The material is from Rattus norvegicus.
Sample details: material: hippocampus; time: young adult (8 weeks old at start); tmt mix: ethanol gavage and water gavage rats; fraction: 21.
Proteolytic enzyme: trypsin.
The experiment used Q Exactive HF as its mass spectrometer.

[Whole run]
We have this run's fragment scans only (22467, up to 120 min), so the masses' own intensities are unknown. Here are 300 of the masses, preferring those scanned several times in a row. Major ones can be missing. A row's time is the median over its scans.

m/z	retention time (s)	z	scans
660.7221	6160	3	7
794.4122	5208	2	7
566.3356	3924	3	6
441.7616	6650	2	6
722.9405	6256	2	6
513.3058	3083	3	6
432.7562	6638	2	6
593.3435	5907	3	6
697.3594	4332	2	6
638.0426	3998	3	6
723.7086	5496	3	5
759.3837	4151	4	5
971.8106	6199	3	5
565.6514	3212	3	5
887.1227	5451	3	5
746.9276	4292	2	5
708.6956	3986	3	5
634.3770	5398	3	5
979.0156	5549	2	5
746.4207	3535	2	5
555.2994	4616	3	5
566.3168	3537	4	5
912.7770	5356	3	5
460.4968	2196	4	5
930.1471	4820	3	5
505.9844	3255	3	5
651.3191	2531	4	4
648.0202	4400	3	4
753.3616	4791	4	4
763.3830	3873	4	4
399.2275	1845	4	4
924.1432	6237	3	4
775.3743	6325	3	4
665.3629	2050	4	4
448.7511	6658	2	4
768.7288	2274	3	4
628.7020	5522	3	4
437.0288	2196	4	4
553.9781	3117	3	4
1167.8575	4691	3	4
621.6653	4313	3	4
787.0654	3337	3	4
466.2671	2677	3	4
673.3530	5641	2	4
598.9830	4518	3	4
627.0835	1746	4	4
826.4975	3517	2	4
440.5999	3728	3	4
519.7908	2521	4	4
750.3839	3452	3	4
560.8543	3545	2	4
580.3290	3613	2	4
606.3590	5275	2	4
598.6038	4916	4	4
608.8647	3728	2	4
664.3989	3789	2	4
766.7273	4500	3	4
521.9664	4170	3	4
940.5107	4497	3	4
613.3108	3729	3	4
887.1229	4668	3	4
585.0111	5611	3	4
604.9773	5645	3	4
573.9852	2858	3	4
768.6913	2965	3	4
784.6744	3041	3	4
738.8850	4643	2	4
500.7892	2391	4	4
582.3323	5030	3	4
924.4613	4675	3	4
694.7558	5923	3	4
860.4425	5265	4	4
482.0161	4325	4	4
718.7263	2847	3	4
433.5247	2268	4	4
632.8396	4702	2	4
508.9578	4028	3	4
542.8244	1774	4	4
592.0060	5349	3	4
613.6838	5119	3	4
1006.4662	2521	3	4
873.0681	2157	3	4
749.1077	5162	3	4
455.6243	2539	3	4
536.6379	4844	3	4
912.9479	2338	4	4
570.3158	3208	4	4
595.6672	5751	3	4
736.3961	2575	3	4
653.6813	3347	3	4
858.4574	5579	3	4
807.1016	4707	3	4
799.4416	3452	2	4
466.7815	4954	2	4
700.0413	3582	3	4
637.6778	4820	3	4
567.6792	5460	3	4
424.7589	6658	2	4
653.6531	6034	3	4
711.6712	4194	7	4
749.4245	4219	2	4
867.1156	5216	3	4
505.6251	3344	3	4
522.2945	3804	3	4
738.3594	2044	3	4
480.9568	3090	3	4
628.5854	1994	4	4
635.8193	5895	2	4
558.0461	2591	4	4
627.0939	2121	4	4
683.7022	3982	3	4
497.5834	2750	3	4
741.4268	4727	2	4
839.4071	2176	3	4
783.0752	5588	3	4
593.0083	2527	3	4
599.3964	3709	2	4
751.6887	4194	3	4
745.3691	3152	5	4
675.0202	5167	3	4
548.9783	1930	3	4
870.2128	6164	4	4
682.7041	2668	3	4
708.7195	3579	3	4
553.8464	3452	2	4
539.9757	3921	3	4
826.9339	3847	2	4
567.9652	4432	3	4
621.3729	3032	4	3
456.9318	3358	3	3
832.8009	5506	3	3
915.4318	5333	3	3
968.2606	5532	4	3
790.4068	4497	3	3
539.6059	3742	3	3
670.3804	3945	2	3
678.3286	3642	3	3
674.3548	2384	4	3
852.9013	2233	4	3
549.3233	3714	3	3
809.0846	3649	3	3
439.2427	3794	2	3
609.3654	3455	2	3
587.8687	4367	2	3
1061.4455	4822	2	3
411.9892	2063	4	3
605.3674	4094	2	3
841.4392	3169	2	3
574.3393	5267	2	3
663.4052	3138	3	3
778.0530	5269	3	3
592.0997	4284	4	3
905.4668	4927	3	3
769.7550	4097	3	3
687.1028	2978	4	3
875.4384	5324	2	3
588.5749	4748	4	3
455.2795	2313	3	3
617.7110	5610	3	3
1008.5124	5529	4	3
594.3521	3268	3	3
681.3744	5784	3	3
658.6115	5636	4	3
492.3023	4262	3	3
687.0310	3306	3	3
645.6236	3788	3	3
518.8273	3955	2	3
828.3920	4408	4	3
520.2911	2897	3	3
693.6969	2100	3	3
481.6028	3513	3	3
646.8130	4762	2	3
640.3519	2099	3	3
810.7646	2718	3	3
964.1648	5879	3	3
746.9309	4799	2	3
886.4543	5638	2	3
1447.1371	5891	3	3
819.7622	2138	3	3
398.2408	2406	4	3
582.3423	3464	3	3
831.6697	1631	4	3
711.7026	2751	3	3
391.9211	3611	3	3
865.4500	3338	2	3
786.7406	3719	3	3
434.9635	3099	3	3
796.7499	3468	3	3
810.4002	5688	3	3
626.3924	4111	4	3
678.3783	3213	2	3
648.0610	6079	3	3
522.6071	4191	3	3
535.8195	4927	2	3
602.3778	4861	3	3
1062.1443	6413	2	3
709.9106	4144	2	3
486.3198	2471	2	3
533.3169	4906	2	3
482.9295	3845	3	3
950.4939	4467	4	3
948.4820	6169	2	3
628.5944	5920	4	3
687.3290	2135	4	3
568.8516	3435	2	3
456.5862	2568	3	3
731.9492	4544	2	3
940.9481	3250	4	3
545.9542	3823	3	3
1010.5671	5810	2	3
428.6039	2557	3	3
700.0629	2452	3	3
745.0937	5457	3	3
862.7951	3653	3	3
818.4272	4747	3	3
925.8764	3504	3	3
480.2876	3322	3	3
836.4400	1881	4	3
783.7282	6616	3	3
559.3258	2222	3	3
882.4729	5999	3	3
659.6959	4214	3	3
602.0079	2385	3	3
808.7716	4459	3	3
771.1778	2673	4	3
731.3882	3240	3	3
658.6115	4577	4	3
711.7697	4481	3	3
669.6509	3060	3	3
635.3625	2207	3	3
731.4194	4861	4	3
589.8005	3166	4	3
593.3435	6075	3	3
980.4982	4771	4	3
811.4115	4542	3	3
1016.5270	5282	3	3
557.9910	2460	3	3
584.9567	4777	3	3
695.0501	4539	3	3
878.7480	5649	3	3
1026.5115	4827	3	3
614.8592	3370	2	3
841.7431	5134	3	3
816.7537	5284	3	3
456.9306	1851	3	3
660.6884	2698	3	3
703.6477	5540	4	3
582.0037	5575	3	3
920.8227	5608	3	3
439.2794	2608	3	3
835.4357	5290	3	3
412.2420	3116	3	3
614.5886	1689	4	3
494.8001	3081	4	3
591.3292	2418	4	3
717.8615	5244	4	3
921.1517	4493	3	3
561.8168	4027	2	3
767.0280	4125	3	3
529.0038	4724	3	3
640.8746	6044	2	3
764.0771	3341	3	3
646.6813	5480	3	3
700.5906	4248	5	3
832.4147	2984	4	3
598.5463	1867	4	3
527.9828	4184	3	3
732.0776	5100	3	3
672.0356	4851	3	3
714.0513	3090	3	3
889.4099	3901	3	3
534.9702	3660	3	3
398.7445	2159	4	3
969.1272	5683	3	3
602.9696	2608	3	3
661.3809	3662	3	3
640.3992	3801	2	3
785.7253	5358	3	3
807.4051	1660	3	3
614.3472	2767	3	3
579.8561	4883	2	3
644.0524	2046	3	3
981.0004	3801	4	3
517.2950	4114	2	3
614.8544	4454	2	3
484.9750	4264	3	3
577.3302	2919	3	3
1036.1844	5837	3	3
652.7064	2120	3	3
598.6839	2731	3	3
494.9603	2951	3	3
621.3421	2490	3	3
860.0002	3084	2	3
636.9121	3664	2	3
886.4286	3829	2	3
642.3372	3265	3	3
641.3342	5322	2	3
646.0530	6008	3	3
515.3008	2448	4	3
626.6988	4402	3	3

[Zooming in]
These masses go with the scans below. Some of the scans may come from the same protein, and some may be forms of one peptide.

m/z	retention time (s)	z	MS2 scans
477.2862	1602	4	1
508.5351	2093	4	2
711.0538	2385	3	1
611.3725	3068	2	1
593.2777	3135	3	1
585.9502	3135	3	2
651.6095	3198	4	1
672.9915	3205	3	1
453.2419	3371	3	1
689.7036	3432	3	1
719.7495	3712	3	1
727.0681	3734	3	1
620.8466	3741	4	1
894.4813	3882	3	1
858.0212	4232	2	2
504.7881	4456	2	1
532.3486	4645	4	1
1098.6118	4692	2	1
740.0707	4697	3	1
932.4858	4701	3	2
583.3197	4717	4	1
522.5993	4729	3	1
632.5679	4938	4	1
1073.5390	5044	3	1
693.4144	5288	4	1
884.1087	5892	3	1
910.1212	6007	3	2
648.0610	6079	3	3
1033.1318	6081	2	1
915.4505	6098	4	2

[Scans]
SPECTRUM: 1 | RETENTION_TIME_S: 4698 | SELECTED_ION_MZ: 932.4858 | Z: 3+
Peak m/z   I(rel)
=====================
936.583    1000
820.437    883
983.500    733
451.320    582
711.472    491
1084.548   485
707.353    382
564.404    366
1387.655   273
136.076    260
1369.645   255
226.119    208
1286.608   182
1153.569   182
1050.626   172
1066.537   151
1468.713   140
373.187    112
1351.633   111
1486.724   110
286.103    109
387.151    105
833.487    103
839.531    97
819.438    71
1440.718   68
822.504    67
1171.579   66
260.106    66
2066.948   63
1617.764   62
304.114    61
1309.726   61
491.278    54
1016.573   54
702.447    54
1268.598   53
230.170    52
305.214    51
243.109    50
Matches:
* [+304.2071]-GESELYTSDTVMQNPQFIK[+304.2071] | 99%
Protein: Semaphorin-7A (Sema7a, A6J4Y5)
Peak labels: 936.583 = y5; 820.437 = b5; 983.500 = b6; 451.320 = y1; 711.472 = y3; 1084.548 = b7; 707.353 = b4; 564.404 = y2; 1387.655 = b10; 136.076 = immonium Y; 1369.645 = b10-H2O; 226.119 = int. PQ; 1286.608 = b9; 1153.569 = b8-H2O; 1050.626 = y6; 1066.537 = b7-H2O; 1468.713 = b11-H2O; 373.187 = int. PQF; 1486.724 = b11; 286.103 = int. TSD-H2O; 839.531 = y4; 822.504 = y4-NH3; 1171.579 = b8; 260.106 = int. MQ; 1617.764 = b12; 304.114 = int. TSD; 1309.726 = y8; 491.278 = b2; 1268.598 = b9-H2O; 305.214 = whole tag; 243.109 = int. QN

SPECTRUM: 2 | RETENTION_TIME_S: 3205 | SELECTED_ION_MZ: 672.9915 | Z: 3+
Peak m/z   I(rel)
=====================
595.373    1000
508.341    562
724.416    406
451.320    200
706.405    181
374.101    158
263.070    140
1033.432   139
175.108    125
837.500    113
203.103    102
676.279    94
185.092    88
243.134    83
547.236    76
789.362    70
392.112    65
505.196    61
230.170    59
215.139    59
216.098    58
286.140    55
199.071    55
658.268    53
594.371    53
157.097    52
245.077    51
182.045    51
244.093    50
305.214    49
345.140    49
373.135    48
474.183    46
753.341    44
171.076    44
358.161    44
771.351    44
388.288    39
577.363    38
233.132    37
Matches:
* TTTNEELEDM[+15.9949]LESGK[+304.2071] | 99%
Protein: Syntaxin-1B (Stx1b, P61265)
Peak labels: 595.373 = y3; 508.341 = y2; 724.416 = y4; 451.320 = y1; 706.405 = y4-H2O; 374.101 = int. EDM[+15.9949]-H2O; 263.070 = int. DM[+15.9949]; 1033.432 = b9; 175.108 = a2; 837.500 = y5; 203.103 = b2; 676.279 = b6; 185.092 = b2-H2O; 243.134 = int. EL; 547.236 = b5; 789.362 = b7; 392.112 = int. EDM[+15.9949]; 505.196 = int. LEDM[+15.9949]; 215.139 = int. EL-CO; 216.098 = int. TN; 286.140 = b3-H2O; 658.268 = b6-H2O; 245.077 = int. ED; 244.093 = int. NE; 305.214 = whole tag; 345.140 = int. TNE; 373.135 = int. NEE; 474.183 = int. TNEE; 358.161 = int. LED; 771.351 = b7-H2O; 577.363 = y3-H2O

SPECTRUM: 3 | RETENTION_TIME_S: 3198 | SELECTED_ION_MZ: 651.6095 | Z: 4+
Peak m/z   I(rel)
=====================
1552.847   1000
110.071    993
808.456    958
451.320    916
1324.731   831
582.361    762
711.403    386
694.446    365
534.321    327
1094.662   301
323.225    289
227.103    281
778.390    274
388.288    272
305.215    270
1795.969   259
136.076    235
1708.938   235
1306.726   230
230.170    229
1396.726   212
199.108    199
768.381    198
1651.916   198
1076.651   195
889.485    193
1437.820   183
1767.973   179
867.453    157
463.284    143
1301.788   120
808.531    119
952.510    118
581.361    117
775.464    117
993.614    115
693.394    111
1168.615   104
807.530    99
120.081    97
Matches:
* [+304.2071]-GTAEDGGK[+304.2071]LDVGSPEMK[+304.2071] | 99%
Protein: B-cell receptor-associated protein (Bcap31, A0A0G2JXK2)
Peak labels: 1552.847 = b10; 808.456 = y4; 451.320 = y1; 1324.731 = b8; 582.361 = y2; 711.403 = y3; 534.321 = b3; 227.103 = int. PE; 778.390 = b5; 305.215 = whole tag; 1795.969 = b13; 1708.938 = b12; 1306.726 = b8-H2O; 199.108 = int. PE-CO; 1651.916 = b11; 889.485 = b13-H2O++; 1437.820 = b9; 1767.973 = a13; 463.284 = b2; 952.510 = y6; 693.394 = y3-H2O

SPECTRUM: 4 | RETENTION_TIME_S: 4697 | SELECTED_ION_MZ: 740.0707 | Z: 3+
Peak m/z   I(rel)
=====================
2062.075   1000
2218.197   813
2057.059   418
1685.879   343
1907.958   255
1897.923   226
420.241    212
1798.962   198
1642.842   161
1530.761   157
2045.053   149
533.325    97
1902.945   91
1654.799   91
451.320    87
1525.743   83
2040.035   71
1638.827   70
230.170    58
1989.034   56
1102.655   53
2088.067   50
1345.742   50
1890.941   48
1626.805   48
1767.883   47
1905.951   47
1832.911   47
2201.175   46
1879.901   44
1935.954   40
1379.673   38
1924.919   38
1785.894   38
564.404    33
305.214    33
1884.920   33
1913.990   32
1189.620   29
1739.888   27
Matches:
* [+304.2071]-DIPNENELQFQIK[+304.2071] with a sodium ion in place of a proton (+21.982 Da); the site is not settled | 90%
Protein: AP-2 complex subunit beta (Ap2b1, P62944)
Peak labels: 2218.197 = precursor; 1685.879 = y11; 420.241 = b1; 1798.962 = y12; 533.325 = b2; 1654.799 = b11; 451.320 = y1; 1345.742 = y8; 1626.805 = a11; 1767.883 = b12; 1379.673 = b9; 564.404 = y2; 305.214 = whole tag; 1739.888 = a12

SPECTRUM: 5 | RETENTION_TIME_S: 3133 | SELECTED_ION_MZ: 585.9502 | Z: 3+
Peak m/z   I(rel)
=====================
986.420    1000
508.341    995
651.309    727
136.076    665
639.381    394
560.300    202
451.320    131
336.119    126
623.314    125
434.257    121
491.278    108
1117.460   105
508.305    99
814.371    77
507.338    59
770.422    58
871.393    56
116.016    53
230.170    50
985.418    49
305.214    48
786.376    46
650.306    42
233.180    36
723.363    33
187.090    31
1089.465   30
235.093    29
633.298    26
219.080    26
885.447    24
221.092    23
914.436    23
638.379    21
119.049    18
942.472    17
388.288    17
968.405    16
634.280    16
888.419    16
Matches:
* [+304.2071]-EGC[+57.0215]YGDMMGK[+304.2071] | 99%
Protein: Versican core protein (Vcan, D4A8Y6)
Peak labels: 986.420 = b6; 508.341 = y2; 651.309 = b3; 136.076 = immonium Y; 639.381 = y3; 451.320 = y1; 336.119 = int. YGD; 623.314 = a3; 434.257 = b1; 491.278 = b2; 1117.460 = b7; 814.371 = b4; 770.422 = y4; 871.393 = b5; 305.214 = whole tag; 786.376 = a4; 1089.465 = a7; 885.447 = y5; 221.092 = int. YG; 942.472 = y6; 968.405 = b6-H2O

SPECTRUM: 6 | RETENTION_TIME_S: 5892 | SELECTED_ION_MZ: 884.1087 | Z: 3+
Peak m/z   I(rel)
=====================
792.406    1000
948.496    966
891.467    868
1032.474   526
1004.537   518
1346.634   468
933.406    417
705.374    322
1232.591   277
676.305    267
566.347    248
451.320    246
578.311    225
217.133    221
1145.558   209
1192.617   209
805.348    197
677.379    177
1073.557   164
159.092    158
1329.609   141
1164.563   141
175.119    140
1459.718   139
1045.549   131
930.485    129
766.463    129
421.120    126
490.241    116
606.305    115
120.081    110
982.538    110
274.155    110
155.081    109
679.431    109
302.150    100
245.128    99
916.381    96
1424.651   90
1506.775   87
Matches:
* [+304.2071]-EGDVWIC[+57.0215]MELMDTSLDK[+304.2071] | 99%
Protein: mitogen-activated protein kinase kinase (Map2k3, F7EXM7)
Peak labels: 1004.537 = b6; 705.374 = b4; 566.347 = y2; 451.320 = y1; 578.311 = a3; 677.379 = a4; 159.092 = immonium W; 1164.563 = b7; 766.463 = y4; 421.120 = int. C[+57.0215]ME; 606.305 = b3; 982.538 = y6; 679.431 = y3; 1424.651 = b9

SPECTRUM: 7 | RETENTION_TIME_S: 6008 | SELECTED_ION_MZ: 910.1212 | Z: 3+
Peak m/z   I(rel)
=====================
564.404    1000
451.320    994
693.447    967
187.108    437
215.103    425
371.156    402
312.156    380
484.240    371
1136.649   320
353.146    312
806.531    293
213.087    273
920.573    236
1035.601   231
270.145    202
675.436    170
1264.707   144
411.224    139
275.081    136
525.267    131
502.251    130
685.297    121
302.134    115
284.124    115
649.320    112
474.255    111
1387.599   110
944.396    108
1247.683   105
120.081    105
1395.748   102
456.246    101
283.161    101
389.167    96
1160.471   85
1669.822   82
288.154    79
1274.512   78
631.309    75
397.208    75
Matches:
* DVSSLFPDVVNC[+57.0215]MQTDNLELK[+304.2071] | 99%
Protein: AP-2 complex subunit beta (Ap2b1, P62944)
Peak labels: 564.404 = y2; 451.320 = y1; 693.447 = y3; 187.108 = a2; 215.103 = b2; 371.156 = b4-H2O; 312.156 = int. PDV; 484.240 = b5-H2O; 1136.649 = y7; 806.531 = y4; 213.087 = int. PD; 920.573 = y5; 1035.601 = y6; 270.145 = int. SSL-H2O; 675.436 = y3-H2O; 1264.707 = y8; 411.224 = int. PDVV; 275.081 = int. NC[+57.0215]; 525.267 = int. PDVVN; 502.251 = b5; 685.297 = int. PDVVNC[+57.0215]; 302.134 = b3; 284.124 = b3-H2O; 649.320 = b6; 474.255 = a5; 1247.683 = y8-NH3; 120.081 = immonium F; 1395.748 = y9; 389.167 = b4; 1669.822 = y11; 288.154 = int. SSL; 631.309 = b6-H2O

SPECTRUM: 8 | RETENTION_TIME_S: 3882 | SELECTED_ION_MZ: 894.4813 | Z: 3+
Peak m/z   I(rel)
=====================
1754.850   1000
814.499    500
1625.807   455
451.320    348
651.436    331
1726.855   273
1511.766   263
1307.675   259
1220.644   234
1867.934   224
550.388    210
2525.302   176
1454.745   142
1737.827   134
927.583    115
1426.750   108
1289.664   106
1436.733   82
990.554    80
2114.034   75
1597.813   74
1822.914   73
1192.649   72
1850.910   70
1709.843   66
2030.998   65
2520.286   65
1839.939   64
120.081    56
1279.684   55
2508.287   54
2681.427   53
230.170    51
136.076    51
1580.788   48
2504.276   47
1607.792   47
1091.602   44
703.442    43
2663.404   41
Matches:
* [+304.2071]-RLEASETESFGNEIYTVK[+304.2071] | 99%
Protein: mRNA cap guanine-N(7) methyltransferase (Rnmt, Q5U2U7)
Peak labels: 1754.850 = b13; 814.499 = y4; 1625.807 = b12; 451.320 = y1; 651.436 = y3; 1726.855 = a13; 1511.766 = b11; 1307.675 = b9; 1220.644 = b8; 1867.934 = b14; 550.388 = y2; 1454.745 = b10; 1737.827 = b13-NH3; 927.583 = y5; 1426.750 = a10; 1289.664 = b9-H2O; 1436.733 = b10-H2O; 990.554 = b6; 2114.034 = b16-H2O; 1597.813 = a12; 1192.649 = a8; 1850.910 = b14-NH3; 2030.998 = b15; 1839.939 = a14; 120.081 = immonium F; 1279.684 = a9; 2681.427 = precursor; 136.076 = immonium Y; 1607.792 = b12-H2O; 1091.602 = b7; 703.442 = b3

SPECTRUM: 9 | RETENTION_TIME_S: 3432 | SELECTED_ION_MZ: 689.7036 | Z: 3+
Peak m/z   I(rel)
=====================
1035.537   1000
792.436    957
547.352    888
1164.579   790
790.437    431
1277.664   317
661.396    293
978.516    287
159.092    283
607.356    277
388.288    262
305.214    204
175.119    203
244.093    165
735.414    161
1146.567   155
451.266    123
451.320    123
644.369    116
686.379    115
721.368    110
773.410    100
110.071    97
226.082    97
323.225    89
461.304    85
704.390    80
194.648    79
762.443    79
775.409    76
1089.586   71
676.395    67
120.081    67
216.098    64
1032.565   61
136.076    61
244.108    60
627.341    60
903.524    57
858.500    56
Matches:
* NK[+304.2071]NELEGWGQGVYIR | 99%
Protein: Voltage-dependent L-type calcium channel subunit beta-1 (Cacnb1, P54283)
Peak labels: 1035.537 = y9; 792.436 = y7; 547.352 = b2; 1164.579 = y10; 790.437 = b4; 1277.664 = y11; 661.396 = b3; 978.516 = y8; 159.092 = immonium W; 607.356 = y5; 305.214 = whole tag; 175.119 = y1; 244.093 = int. NE; 735.414 = y6; 1146.567 = y10-H2O; 451.266 = y3; 644.369 = b3-NH3; 773.410 = b4-NH3; 226.082 = int. NE-H2O; 762.443 = a4; 775.409 = y7-NH3; 1089.586 = b7; 676.395 = int. K[+304.2071]NE; 216.098 = int. NE-CO; 1032.565 = b6; 136.076 = immonium Y; 244.108 = int. GW; 903.524 = b5

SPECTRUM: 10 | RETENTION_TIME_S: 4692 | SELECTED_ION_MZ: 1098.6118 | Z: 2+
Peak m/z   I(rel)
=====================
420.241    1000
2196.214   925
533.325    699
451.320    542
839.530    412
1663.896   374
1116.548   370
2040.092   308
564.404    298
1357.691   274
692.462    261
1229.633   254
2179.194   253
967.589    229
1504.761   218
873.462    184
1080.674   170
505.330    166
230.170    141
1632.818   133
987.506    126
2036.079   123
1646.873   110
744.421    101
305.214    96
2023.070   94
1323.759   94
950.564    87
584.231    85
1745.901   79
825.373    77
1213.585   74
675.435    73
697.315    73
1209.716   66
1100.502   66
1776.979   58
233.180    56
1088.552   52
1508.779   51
Compared with scan 4, this peptide measures about 21.98 Da lighter. The peaks in common include scan 4's b1, b2, y1 and y2. Shifted by that mass: scan 4's b9 to 1357.691, b11 to 1632.818, b12 to 1745.901, y8 to 1323.759, y11 to 1663.896.
Matches:
* [+304.2071]-DIPNENELQFQIK[+304.2071] | 99%
Protein: AP-2 complex subunit beta (Ap2b1, P62944)
Peak labels: 420.241 = b1; 2196.214 = precursor; 533.325 = b2; 451.320 = y1; 839.530 = y4; 1663.896 = y11; 1116.548 = b7; 564.404 = y2; 1357.691 = b9; 692.462 = y3; 1229.633 = b8; 967.589 = y5; 1504.761 = b10; 873.462 = b5; 1080.674 = y6; 505.330 = a2; 1632.818 = b11; 987.506 = b6; 1646.873 = y11-NH3; 744.421 = b4; 305.214 = whole tag; 1323.759 = y8; 950.564 = y5-NH3; 584.231 = int. PNENE; 1745.901 = b12; 675.435 = y3-NH3; 697.315 = int. PNENEL; 1209.716 = y7; 1776.979 = y12; 1088.552 = a7

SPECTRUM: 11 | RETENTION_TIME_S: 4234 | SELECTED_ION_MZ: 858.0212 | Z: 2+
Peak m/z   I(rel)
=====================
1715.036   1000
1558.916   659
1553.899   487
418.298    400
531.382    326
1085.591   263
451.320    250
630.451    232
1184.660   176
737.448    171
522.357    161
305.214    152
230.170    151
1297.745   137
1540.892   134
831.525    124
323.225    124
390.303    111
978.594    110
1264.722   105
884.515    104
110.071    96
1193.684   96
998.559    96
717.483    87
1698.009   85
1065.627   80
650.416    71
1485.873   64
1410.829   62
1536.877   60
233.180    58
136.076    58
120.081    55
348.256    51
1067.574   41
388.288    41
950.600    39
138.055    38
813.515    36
Matches:
* [+304.2071]-LIVSNFSQAK[+304.2071] | 99%
Protein: Inactive tyrosine-protein kinase PEAK1 (Peak1, D4A563)
Peak labels: 1715.036 = precursor; 418.298 = b1; 531.382 = b2; 1085.591 = y7; 451.320 = y1; 630.451 = b3; 1184.660 = y8; 737.448 = y4; 522.357 = y2; 305.214 = whole tag; 1297.745 = y9; 831.525 = b5; 390.303 = a1; 978.594 = b6; 1264.722 = b9; 884.515 = y5; 1193.684 = b8; 998.559 = y6; 717.483 = b4; 1065.627 = b7; 650.416 = y3; 120.081 = immonium F; 1067.574 = y7-H2O; 950.600 = a6; 813.515 = b5-H2O

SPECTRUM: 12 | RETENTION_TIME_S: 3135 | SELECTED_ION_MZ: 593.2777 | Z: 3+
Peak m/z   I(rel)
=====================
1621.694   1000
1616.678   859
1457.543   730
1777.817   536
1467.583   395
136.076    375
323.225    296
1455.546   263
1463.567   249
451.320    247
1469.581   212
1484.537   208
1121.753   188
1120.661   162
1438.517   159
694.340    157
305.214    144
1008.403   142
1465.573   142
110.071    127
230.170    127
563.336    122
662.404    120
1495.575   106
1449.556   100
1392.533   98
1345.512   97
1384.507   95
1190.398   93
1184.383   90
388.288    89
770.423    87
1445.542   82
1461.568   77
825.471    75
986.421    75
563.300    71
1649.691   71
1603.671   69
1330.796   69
Matches:
* [+304.2071]-EGC[+57.0215]YGDMMGK[+304.2071] with a sodium ion in place of a proton (+21.982 Da) (unlocalised) | 25%
Protein: Versican core protein (Vcan, D4A8Y6), if the peptide is right
Peak labels: 1777.817 = precursor; 136.076 = immonium Y; 451.320 = y1; 305.214 = whole tag; 1008.403 = b6; 770.423 = y4

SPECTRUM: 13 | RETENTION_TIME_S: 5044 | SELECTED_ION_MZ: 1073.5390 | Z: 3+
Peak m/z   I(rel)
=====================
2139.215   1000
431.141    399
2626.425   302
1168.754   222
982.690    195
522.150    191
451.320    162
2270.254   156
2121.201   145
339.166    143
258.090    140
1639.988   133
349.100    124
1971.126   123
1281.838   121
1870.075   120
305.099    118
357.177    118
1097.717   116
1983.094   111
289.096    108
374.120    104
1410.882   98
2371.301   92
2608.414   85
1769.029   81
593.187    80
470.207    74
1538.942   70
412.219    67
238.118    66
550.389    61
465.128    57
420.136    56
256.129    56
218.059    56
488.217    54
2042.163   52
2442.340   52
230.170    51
Matches:
* [+42.0106]-MMC[+57.0215]GAPSATMPATTETQEIADK[+304.2071]VK[+304.2071] | 99%
Protein: Cystatin-B (Cstb, P01041)
Peak labels: 2139.215 = y14; 2626.425 = y19; 1168.754 = y5; 982.690 = y3; 522.150 = b4; 451.320 = y1; 2270.254 = y15; 2121.201 = y14-H2O; 1639.988 = y9; 349.100 = int. MC[+57.0215]G; 1971.126 = y12; 1281.838 = y6; 1870.075 = y11; 305.099 = b2; 357.177 = int. PSAT; 1097.717 = y4; 289.096 = int. C[+57.0215]GA; 1410.882 = y7; 2371.301 = y16; 2608.414 = y19-H2O; 1769.029 = y10; 593.187 = b5; 1538.942 = y8; 238.118 = int. APS-H2O; 550.389 = y2; 465.128 = b3; 420.136 = int. MC[+57.0215]GA; 256.129 = int. APS; 218.059 = int. C[+57.0215]G; 488.217 = int. PSATM; 2042.163 = y13; 2442.340 = y17

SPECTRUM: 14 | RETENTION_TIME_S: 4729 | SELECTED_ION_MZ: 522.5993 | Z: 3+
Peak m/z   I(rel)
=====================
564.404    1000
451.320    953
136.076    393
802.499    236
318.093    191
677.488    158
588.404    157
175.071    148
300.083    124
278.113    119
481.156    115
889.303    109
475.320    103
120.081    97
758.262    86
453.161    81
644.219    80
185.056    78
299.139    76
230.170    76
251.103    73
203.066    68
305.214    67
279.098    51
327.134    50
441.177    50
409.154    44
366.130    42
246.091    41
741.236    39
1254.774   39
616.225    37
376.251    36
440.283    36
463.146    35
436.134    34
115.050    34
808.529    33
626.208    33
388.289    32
Matches:
* DSDYYNMLLK[+304.2071] | 99%
Protein: AP-2 complex subunit beta (Ap2b1, P62944)
Peak labels: 564.404 = y2; 451.320 = y1; 136.076 = immonium Y; 318.093 = b3; 677.488 = y3; 175.071 = a2; 300.083 = b3-H2O; 278.113 = int. YN; 481.156 = b4; 889.303 = b7; 758.262 = b6; 453.161 = a4; 644.219 = b5; 185.056 = b2-H2O; 299.139 = int. YY-CO; 251.103 = int. DY-CO; 203.066 = b2; 305.214 = whole tag; 279.098 = int. DY; 327.134 = int. YY; 441.177 = int. YYN; 409.154 = int. YNM; 366.130 = int. SDY; 246.091 = int. NM; 741.236 = b6-NH3; 616.225 = a5; 463.146 = b4-H2O; 808.529 = y4; 626.208 = b5-H2O

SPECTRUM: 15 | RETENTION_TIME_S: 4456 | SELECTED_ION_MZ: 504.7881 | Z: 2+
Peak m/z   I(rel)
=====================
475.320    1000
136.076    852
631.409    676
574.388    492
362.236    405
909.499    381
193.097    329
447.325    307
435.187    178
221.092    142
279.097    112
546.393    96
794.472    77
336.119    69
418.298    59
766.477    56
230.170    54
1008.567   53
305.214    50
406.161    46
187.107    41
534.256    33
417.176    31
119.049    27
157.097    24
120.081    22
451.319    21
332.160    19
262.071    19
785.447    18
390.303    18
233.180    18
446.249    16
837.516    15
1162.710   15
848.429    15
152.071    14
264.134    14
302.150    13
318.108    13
Matches:
* [+304.2071]-GIVGYD[-18.0106]V | 70%
Protein: ATP synthase F(0) complex subunit g, mitochondrial (Atp5mg, Q6PDU7), if the peptide is right
Peak labels: 475.320 = b2; 136.076 = immonium Y; 631.409 = b4; 574.388 = b3; 362.236 = b1; 193.097 = int. GY-CO; 447.325 = a2; 435.187 = y4; 221.092 = int. GY; 546.393 = a3; 794.472 = b5; 766.477 = a5; 1008.567 = precursor; 305.214 = whole tag; 534.256 = y5; 417.176 = y4-H2O; 157.097 = int. VG; 318.108 = int. GYD[-18.0106]

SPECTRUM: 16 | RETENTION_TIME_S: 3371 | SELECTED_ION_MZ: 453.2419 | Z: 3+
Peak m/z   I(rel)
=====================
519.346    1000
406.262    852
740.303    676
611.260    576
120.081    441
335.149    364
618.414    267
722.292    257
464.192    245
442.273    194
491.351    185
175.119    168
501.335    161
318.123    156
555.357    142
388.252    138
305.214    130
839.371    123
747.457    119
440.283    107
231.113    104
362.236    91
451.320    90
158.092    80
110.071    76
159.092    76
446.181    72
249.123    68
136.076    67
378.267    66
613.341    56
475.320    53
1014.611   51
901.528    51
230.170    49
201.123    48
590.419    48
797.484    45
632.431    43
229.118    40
Matches:
* [+304.2071]-TIVEFEC[+57.0215]R | 99%
Protein: CXXC motif containing zinc binding protein (Czib, Q498R7)
Peak labels: 519.346 = b2; 406.262 = b1; 740.303 = y5; 611.260 = y4; 120.081 = immonium F; 335.149 = y2; 618.414 = b3; 722.292 = y5-H2O; 464.192 = y3; 491.351 = a2; 175.119 = y1; 501.335 = b2-H2O; 318.123 = y2-NH3; 305.214 = whole tag; 839.371 = y6; 747.457 = b4; 158.092 = y1-NH3; 446.181 = y3-H2O; 378.267 = a1; 201.123 = int. VE-CO; 590.419 = a3; 229.118 = int. VE

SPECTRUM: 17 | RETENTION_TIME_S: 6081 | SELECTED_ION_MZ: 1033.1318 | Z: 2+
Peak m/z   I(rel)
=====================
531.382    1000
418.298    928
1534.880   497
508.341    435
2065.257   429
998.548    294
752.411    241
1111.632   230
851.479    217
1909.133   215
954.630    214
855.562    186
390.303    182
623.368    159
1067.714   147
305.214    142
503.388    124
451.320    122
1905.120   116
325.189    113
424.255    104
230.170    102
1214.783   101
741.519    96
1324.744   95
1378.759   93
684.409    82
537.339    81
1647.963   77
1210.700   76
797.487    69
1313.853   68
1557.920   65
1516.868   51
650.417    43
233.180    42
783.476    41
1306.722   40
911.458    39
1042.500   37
Matches:
* [+304.2071]-LIPLNVLFVEDGK[+304.2071] | 99%
Protein: AP-2 complex subunit beta (Ap2b1, P62944)
Peak labels: 531.382 = b2; 418.298 = b1; 1534.880 = y11; 508.341 = y2; 2065.257 = precursor; 998.548 = y6; 752.411 = y4; 1111.632 = y7; 851.479 = y5; 954.630 = b6; 855.562 = b5; 390.303 = a1; 623.368 = y3; 1067.714 = b7; 305.214 = whole tag; 503.388 = a2; 451.320 = y1; 325.189 = int. PLN; 424.255 = int. PLNV; 1214.783 = b8; 741.519 = b4; 1324.744 = y9; 684.409 = int. PLNVLF; 537.339 = int. PLNVL; 1647.963 = y12; 1210.700 = y8; 1313.853 = b9; 1557.920 = b11; 1516.868 = y11-H2O; 1306.722 = y9-H2O

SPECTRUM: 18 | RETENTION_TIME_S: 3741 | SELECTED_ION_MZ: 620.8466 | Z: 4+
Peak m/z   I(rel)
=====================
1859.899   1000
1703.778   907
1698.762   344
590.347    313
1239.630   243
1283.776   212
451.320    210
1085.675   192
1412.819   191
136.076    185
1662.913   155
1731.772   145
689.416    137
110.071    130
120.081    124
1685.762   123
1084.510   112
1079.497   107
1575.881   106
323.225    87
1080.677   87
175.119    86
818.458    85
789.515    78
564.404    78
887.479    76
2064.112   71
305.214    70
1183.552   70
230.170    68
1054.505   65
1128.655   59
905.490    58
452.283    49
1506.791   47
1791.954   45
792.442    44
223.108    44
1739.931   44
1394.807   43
Matches:
* [+304.2071]-GLDVESYESLERPLHK[+304.2071] | 85%
Protein: Inactive tyrosine-protein kinase PEAK1 (Peak1, D4A563)
Peak labels: 590.347 = b3; 1283.776 = y8; 451.320 = y1; 1412.819 = y9; 136.076 = immonium Y; 1662.913 = y11; 689.416 = b4; 110.071 = immonium H; 1575.881 = y10; 818.458 = b5; 887.479 = b6-H2O; 305.214 = whole tag; 905.490 = b6; 1791.954 = y12; 1394.807 = y9-H2O

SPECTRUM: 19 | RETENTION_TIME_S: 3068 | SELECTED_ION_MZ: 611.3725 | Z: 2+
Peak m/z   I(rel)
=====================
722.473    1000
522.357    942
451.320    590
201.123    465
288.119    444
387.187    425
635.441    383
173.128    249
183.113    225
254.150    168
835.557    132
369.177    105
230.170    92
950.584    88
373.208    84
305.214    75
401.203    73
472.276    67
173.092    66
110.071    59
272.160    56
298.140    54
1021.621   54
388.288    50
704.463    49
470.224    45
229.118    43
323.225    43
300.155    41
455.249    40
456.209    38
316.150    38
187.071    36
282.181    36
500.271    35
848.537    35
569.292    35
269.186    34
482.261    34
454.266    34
Matches:
* VTADISLAK[+304.2071] | 90%
* VTADLSLAK[+304.2071] | 10%
Protein: Voltage-dependent L-type calcium channel subunit beta-1 (Cacnb1, P54283) (or a close relative)
Peak labels (first sequence): 722.473 = y4; 522.357 = y2; 451.320 = y1; 201.123 = b2; 288.119 = int. TAD; 387.187 = b4; 635.441 = y3; 173.128 = a2; 183.113 = b2-H2O; 254.150 = b3-H2O; 835.557 = y5; 369.177 = b4-H2O; 950.584 = y6; 305.214 = whole tag; 401.203 = int. TADI; 472.276 = a5; 173.092 = int. TA; 272.160 = b3; 298.140 = int. DIS-H2O; 1021.621 = y7; 704.463 = y4-H2O; 229.118 = int. DI; 300.155 = int. ADI; 316.150 = int. DIS; 187.071 = int. AD; 500.271 = b5; 569.292 = b6-H2O; 482.261 = b5-H2O

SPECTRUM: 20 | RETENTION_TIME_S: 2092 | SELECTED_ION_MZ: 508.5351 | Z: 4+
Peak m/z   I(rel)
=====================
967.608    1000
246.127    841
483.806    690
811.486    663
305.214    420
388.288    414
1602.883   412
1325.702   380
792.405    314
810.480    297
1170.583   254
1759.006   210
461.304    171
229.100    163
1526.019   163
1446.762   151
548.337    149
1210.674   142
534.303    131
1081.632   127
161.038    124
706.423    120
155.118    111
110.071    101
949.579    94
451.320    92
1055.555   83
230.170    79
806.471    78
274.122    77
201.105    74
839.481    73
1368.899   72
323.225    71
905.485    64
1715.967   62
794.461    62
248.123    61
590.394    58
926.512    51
Matches:
* C[+57.0215]LK[+304.2071]DEDPYVRK[+304.2071] | 99%
Protein: AP-2 complex subunit beta (Ap2b1, P62944) (or a close relative)
Peak labels: 246.127 = a2; 483.806 = y5++; 305.214 = whole tag; 1325.702 = y8; 792.405 = int. K[+304.2071]DED; 1210.674 = y7; 1081.632 = y6; 706.423 = b3; 949.579 = y5-NH3; 451.320 = y1; 274.122 = b2; 590.394 = y2-NH3

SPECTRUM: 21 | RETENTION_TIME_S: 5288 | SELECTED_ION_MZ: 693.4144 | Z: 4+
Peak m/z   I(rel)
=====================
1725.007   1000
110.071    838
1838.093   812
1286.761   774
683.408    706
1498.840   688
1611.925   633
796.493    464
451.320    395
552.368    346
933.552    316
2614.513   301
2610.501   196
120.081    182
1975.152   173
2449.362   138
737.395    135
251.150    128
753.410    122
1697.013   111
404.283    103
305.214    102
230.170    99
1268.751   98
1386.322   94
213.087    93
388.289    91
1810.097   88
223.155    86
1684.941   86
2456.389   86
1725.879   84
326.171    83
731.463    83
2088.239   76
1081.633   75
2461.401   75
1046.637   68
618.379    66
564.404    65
Matches:
* [+304.2071]-VSFDTK[+304.2071]PDLLLHLMTK[+304.2071] | 99%
Protein: Transient receptor potential cation channel subfamily M member 3 (Trpm3, A0A8I6ALW5)
Peak labels: 1725.007 = b10; 110.071 = immonium H; 1838.093 = b11; 1286.761 = b6; 683.408 = y3; 1498.840 = b8; 1611.925 = b9; 796.493 = y4; 451.320 = y1; 552.368 = y2; 933.552 = y5; 120.081 = immonium F; 1975.152 = b12; 251.150 = int. LH; 753.410 = b4; 1697.013 = a10; 404.283 = b1; 305.214 = whole tag; 1268.751 = b6-H2O; 213.087 = int. PD; 1810.097 = a11; 223.155 = int. LH-CO; 326.171 = int. PDL; 2088.239 = b13; 1046.637 = y6

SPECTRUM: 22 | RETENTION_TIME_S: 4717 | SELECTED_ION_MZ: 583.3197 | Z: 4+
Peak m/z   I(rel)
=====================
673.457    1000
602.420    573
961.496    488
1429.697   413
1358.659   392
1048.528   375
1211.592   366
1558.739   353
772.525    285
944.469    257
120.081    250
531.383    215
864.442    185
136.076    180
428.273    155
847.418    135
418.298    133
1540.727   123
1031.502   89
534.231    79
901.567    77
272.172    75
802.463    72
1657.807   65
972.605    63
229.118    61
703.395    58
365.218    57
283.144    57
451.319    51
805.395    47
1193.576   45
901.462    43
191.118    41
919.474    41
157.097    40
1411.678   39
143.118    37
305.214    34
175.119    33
Matches:
* [+304.2071]-LLAAVEAFYSPPSHDRPR | 99%
Protein: Calcium homeostasis endoplasmic reticulum protein (Cherp, D3ZAX5)
Peak labels: 673.457 = b4; 602.420 = b3; 961.496 = y8; 1429.697 = y12; 1358.659 = y11; 1048.528 = y9; 1211.592 = y10; 1558.739 = y13; 772.525 = b5; 944.469 = y8-NH3; 120.081 = immonium F; 531.383 = b2; 864.442 = y7; 136.076 = immonium Y; 428.273 = y3; 847.418 = y7-NH3; 418.298 = b1; 1540.727 = y13-H2O; 1031.502 = y9-NH3; 534.231 = int. PPSHD; 901.567 = b6; 272.172 = y2; 1657.807 = y14; 972.605 = b7; 229.118 = int. VE; 1193.576 = y10-H2O; 1411.678 = y12-H2O; 305.214 = whole tag; 175.119 = y1

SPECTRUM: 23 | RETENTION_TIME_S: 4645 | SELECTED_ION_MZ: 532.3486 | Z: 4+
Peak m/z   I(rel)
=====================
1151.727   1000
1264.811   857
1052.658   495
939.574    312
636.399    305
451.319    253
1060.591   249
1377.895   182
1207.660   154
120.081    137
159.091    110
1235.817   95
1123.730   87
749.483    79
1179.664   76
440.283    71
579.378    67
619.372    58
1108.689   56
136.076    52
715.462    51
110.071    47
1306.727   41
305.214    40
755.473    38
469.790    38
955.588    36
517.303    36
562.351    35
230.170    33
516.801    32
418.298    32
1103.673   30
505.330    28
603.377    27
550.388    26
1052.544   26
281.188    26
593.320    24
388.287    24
Matches:
* [+304.2071]-K[+304.2071]SDIVLLLGQK[+304.2071] | 99%
Protein: Tyrosine-protein kinase Fer (Fer, P09760)
Peak labels: 1151.727 = b5; 1264.811 = b6; 1052.658 = b4; 939.574 = b3; 636.399 = y3; 451.319 = y1; 1377.895 = b7; 1123.730 = a5; 749.483 = y4; 579.378 = y2; 619.372 = y3-NH3; 305.214 = whole tag; 562.351 = y2-NH3

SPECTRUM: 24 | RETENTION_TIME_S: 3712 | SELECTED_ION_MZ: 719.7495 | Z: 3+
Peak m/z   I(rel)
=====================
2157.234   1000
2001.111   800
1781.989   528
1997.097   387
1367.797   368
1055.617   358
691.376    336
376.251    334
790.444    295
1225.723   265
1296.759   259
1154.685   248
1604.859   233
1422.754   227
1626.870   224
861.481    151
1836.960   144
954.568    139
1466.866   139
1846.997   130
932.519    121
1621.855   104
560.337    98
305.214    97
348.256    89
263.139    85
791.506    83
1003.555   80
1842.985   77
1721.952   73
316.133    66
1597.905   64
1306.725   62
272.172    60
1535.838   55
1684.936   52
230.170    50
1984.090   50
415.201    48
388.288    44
Matches:
* [+304.2071]-APSMVAAAVTYSK[+304.2071]PR | 99%
Protein: ATP synthase F(0) complex subunit g, mitochondrial (Atp5mg, Q6PDU7)
Peak labels: 2157.234 = precursor; 1781.989 = y14; 1367.797 = y10; 1055.617 = y6; 691.376 = b4; 376.251 = b1; 790.444 = b5; 1225.723 = y8; 1296.759 = y9; 1154.685 = y7; 861.481 = b6; 954.568 = y5; 1466.866 = y11; 932.519 = b7; 560.337 = b3; 305.214 = whole tag; 348.256 = a1; 791.506 = y4; 1003.555 = b8; 316.133 = int. PSM; 1597.905 = y12; 272.172 = y2; 1684.936 = y13; 415.201 = int. PSMV

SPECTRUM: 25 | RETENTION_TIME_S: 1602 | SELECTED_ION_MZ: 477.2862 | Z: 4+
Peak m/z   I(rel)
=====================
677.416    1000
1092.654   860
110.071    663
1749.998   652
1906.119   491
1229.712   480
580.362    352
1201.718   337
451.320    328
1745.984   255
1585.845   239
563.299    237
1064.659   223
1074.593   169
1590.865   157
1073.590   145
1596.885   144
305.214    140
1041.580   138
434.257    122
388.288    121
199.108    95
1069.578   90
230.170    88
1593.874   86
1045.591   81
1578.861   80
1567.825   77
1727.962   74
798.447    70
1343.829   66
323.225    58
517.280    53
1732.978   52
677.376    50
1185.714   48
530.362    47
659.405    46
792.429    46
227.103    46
Matches:
* [+304.2071]-EEPK[+304.2071]HPEK[+304.2071] | 99%
Protein: APC membrane recruitment protein 2 (Amer2, A0A0G2JWK6)
Peak labels: 677.416 = y3; 1092.654 = b4; 110.071 = immonium H; 1906.119 = precursor; 1229.712 = b5; 580.362 = y2; 1201.718 = a5; 451.320 = y1; 563.299 = b2; 1064.659 = a4; 305.214 = whole tag; 434.257 = b1; 199.108 = int. EP-CO; 1343.829 = y6; 530.362 = int. PK[+304.2071]; 659.405 = y3-H2O; 227.103 = int. EP

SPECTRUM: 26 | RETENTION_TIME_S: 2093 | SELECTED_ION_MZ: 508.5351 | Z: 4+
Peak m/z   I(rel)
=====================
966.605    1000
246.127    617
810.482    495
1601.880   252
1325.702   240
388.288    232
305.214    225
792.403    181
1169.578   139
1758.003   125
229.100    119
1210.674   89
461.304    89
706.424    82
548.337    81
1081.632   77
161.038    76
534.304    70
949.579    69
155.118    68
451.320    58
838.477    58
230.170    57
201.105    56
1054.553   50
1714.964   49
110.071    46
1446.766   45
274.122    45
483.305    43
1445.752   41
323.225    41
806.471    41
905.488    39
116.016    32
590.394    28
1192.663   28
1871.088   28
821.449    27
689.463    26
The same precursor as scan 20 and at about the same time. The peaks in common include that scan's b2, b3, y1, y6, y7 and y8.
Matches:
* C[+57.0215]LK[+304.2071]DEDPYVRK[+304.2071] | 99%
Protein: AP-2 complex subunit beta (Ap2b1, P62944) (or a close relative)
Peak labels: 966.605 = y5; 246.127 = a2; 1325.702 = y8; 305.214 = whole tag; 792.403 = int. K[+304.2071]DED; 1758.003 = y9; 1210.674 = y7; 706.424 = b3; 548.337 = int. K[+304.2071]D; 1081.632 = y6; 949.579 = y5-NH3; 451.320 = y1; 274.122 = b2; 590.394 = y2-NH3; 1192.663 = y7-H2O; 1871.088 = y10; 821.449 = b4; 689.463 = y3-NH3

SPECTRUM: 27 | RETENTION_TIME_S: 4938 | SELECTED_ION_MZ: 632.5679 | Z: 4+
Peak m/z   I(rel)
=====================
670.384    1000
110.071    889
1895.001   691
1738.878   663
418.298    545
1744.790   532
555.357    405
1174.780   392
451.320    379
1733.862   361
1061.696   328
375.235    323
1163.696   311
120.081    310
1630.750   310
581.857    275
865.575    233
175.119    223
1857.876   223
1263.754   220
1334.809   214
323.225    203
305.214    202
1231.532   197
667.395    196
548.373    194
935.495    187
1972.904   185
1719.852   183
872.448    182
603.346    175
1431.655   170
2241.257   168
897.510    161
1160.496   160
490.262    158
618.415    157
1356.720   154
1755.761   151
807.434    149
Matches:
* [+304.2071]-LHDINAQMVEDQGFLDSLR + a sodium ion in place of a proton (+21.982 Da) (site open) | 90%
Protein: AP-2 complex subunit beta (Ap2b1, P62944)
Peak labels: 670.384 = b3; 110.071 = immonium H; 418.298 = b1; 1744.790 = y15; 555.357 = b2; 375.235 = y3; 120.081 = immonium F; 1630.750 = y14; 175.119 = y1; 1857.876 = y16; 305.214 = whole tag; 935.495 = y8; 1972.904 = y17; 603.346 = y5; 1431.655 = y12; 897.510 = b5; 490.262 = y4; 807.434 = y7

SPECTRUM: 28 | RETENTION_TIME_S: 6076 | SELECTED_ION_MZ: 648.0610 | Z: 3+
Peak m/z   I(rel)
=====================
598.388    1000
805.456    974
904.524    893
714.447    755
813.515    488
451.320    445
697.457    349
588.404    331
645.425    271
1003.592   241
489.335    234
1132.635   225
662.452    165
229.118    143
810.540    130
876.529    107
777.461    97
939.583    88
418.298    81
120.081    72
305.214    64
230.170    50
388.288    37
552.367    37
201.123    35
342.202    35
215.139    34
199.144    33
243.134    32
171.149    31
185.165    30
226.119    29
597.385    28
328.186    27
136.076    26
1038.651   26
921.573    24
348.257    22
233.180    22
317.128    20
Matches:
* [+304.2071]-LAVGC[+57.0215]VVELVFK[+304.2071] | 99%
Protein: Histone deacetylase 4 (Hdac4, Q99P99)
Peak labels: 598.388 = y2; 805.456 = b5; 904.524 = b6; 451.320 = y1; 697.457 = y3; 588.404 = b3; 645.425 = b4; 1003.592 = b7; 489.335 = b2; 1132.635 = b8; 229.118 = int. VE; 810.540 = y4; 876.529 = a6; 777.461 = a5; 939.583 = y5; 418.298 = b1; 120.081 = immonium F; 305.214 = whole tag; 201.123 = int. VE-CO; 342.202 = int. VEL; 215.139 = int. EL-CO; 199.144 = int. VV; 243.134 = int. EL; 171.149 = int. VV-CO; 328.186 = int. VVE; 1038.651 = y6; 921.573 = y5-H2O; 317.128 = int. VGC[+57.0215]

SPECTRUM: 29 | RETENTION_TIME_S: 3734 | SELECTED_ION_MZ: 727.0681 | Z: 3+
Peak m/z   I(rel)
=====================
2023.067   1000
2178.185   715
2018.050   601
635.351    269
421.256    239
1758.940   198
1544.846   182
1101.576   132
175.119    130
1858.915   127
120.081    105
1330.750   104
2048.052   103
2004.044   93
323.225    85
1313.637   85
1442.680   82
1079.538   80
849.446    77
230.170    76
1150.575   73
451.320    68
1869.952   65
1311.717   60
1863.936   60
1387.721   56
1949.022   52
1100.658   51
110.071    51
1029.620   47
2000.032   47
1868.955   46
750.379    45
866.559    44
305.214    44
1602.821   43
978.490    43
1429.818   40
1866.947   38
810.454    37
Matches:
* [+304.2071]-K[+304.2071]EYATEVDVDFVR | 99%
Protein: AP-2 complex subunit beta (Ap2b1, P62944) (or a close relative)
Peak labels: 635.351 = y5; 421.256 = y3; 1758.940 = b10; 1544.846 = b8; 175.119 = y1; 120.081 = immonium F; 1330.750 = b6; 1313.637 = y11; 1442.680 = y12; 1079.538 = y9; 849.446 = y7; 1150.575 = y10; 1100.658 = b4; 1029.620 = b3; 750.379 = y6; 866.559 = b2; 305.214 = whole tag; 978.490 = y8; 1429.818 = b7

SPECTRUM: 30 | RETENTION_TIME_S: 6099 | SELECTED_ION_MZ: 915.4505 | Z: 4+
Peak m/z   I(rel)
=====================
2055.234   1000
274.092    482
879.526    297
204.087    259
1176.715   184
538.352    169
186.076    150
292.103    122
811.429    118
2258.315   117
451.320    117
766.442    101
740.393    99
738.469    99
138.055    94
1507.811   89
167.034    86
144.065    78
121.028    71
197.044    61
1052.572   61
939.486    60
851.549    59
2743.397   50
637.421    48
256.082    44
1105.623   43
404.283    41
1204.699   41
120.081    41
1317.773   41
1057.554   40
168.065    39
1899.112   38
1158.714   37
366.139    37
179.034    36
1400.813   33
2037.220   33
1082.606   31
Matches:
* [+304.2071]-VFSQIPEVITVSK[+304.2071] and O-linked sugar of composition HexNAc2Hex2NeuAc3 (+1603.551 Da), position not fixed by the fragments | 90%
Protein: Versican core protein (Vcan, D4A8Y6)
Peak labels: 2055.234 = Y0; 274.092 = NeuAc-H2O oxonium; 879.526 = b5; 204.087 = HexNAc oxonium; 1176.715 = y8; 538.352 = y2; 186.076 = HexNAc-H2O oxonium; 292.103 = NeuAc oxonium; 2258.315 = Y1; 451.320 = y1; 766.442 = b4; 738.469 = y4; 138.055 = HexNAc fragment oxonium; 144.065 = HexNAc fragment oxonium; 851.549 = y5; 637.421 = y3; 1105.623 = b7; 404.283 = b1; 1204.699 = b8; 120.081 = immonium F; 1317.773 = b9; 168.065 = HexNAc-2H2O oxonium; 1158.714 = y8-H2O; 366.139 = HexHexNAc oxonium; 1400.813 = b10-H2O

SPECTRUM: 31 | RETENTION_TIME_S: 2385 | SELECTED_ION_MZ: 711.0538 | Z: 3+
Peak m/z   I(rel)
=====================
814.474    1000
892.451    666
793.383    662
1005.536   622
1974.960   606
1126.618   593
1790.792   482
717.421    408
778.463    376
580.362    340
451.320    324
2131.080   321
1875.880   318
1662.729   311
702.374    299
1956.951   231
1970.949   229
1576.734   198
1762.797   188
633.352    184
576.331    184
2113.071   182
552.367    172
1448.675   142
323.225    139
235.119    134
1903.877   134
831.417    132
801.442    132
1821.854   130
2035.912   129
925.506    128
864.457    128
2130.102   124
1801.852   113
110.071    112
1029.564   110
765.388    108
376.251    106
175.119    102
Matches:
* [+304.2071]-AAEGC[+57.0215]VLPSQPHEK[+304.2071] | 99%
Protein: Transforming growth factor beta receptor type 3 (Tgfbr3, P26342)
Peak labels: 814.474 = y4; 892.451 = b6; 793.383 = b5; 1005.536 = b7; 1126.618 = y7; 717.421 = y3; 580.362 = y2; 451.320 = y1; 633.352 = b4; 576.331 = b3; 235.119 = int. PH; 925.506 = y5-NH3; 864.457 = a6; 110.071 = immonium H; 1029.564 = y6; 765.388 = a5; 376.251 = b1

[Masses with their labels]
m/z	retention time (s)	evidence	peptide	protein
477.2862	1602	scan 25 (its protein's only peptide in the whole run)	[+304.2071]-EEPK[+304.2071]HPEK[+304.2071]	Amer2 (rests on one peptide)
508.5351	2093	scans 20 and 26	C[+57.0215]LK[+304.2071]DEDPYVRK[+304.2071]	Ap2b1 (or a close relative)
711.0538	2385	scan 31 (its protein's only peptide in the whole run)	[+304.2071]-AAEGC[+57.0215]VLPSQPHEK[+304.2071]	Tgfbr3 (rests on one peptide)
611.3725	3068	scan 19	VTADISLAK[+304.2071]	Cacnb1 (or a close relative)
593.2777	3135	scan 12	[+304.2071]-EGC[+57.0215]YGDMMGK[+304.2071] with a sodium ion in place of a proton (+21.982 Da) (unlocalised) (only a guess)	Vcan, if the peptide is right
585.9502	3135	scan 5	[+304.2071]-EGC[+57.0215]YGDMMGK[+304.2071]	Vcan
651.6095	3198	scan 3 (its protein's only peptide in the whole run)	[+304.2071]-GTAEDGGK[+304.2071]LDVGSPEMK[+304.2071]	Bcap31 (rests on one peptide)
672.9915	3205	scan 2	TTTNEELEDM[+15.9949]LESGK[+304.2071]	Stx1b
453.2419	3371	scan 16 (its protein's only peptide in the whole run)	[+304.2071]-TIVEFEC[+57.0215]R	Czib (rests on one peptide)
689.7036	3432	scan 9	NK[+304.2071]NELEGWGQGVYIR	Cacnb1
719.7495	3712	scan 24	[+304.2071]-APSMVAAAVTYSK[+304.2071]PR	Atp5mg
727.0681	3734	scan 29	[+304.2071]-K[+304.2071]EYATEVDVDFVR	Ap2b1 (or a close relative)
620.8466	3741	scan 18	[+304.2071]-GLDVESYESLERPLHK[+304.2071]	Peak1
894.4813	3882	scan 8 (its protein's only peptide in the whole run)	[+304.2071]-RLEASETESFGNEIYTVK[+304.2071]	Rnmt (rests on one peptide)
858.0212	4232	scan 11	[+304.2071]-LIVSNFSQAK[+304.2071]	Peak1
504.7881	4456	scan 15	[+304.2071]-GIVGYD[-18.0106]V (uncertain)	Atp5mg, if the peptide is right
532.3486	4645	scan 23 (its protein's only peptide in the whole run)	[+304.2071]-K[+304.2071]SDIVLLLGQK[+304.2071]	Fer (rests on one peptide)
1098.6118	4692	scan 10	[+304.2071]-DIPNENELQFQIK[+304.2071]	Ap2b1
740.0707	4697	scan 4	[+304.2071]-DIPNENELQFQIK[+304.2071] plus a sodium ion in place of a proton (+21.982 Da), site not determined	Ap2b1
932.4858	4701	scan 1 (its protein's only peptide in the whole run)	[+304.2071]-GESELYTSDTVMQNPQFIK[+304.2071]	Sema7a (rests on one peptide)
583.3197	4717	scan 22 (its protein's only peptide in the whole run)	[+304.2071]-LLAAVEAFYSPPSHDRPR	Cherp (rests on one peptide)
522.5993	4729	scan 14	DSDYYNMLLK[+304.2071]	Ap2b1
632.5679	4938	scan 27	[+304.2071]-LHDINAQMVEDQGFLDSLR and a sodium ion in place of a proton (+21.982 Da), position not fixed by the fragments	Ap2b1
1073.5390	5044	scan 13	[+42.0106]-MMC[+57.0215]GAPSATMPATTETQEIADK[+304.2071]VK[+304.2071]	Cstb
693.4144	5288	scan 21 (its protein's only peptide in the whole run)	[+304.2071]-VSFDTK[+304.2071]PDLLLHLMTK[+304.2071]	Trpm3 (rests on one peptide)
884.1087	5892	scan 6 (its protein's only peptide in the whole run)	[+304.2071]-EGDVWIC[+57.0215]MELMDTSLDK[+304.2071]	Map2k3 (rests on one peptide)
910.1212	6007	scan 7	DVSSLFPDVVNC[+57.0215]MQTDNLELK[+304.2071]	Ap2b1
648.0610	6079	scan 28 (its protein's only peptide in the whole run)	[+304.2071]-LAVGC[+57.0215]VVELVFK[+304.2071]	Hdac4 (rests on one peptide)
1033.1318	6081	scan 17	[+304.2071]-LIPLNVLFVEDGK[+304.2071]	Ap2b1
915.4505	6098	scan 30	[+304.2071]-VFSQIPEVITVSK[+304.2071] with O-linked sugar of composition HexNAc2Hex2NeuAc3 (+1603.551 Da); the site is not settled	Vcan

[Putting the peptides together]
- Scans 4, 7, 10, 14, 17, 20, 26, 27 and 29: 7 peptides of AP-2 complex subunit beta (Ap2b1, P62944). These scans cover residues 46-66, 129-139, 148-166, 273-282, 359-371, 819-831 and 843-855 of its 937 residues. 2 of the peptides could also come from a close relative.
- Scans 5 and 30: 2 peptides of Versican core protein (Vcan, D4A8Y6). These scans cover residues 215-224 and 577-589 of its 3357 residues. Scan 12 may belong here too.
- Scans 9 and 19: 2 peptides of Voltage-dependent L-type calcium channel subunit beta-1 (Cacnb1, P54283). These scans cover residues 269-277 and 583-597 of its 597 residues. 1 of the peptides could also come from a close relative.
- Scans 11 and 18: 2 peptides of Inactive tyrosine-protein kinase PEAK1 (Peak1, D4A563). These scans cover residues 1196-1211 and 1538-1547 of its 1733 residues.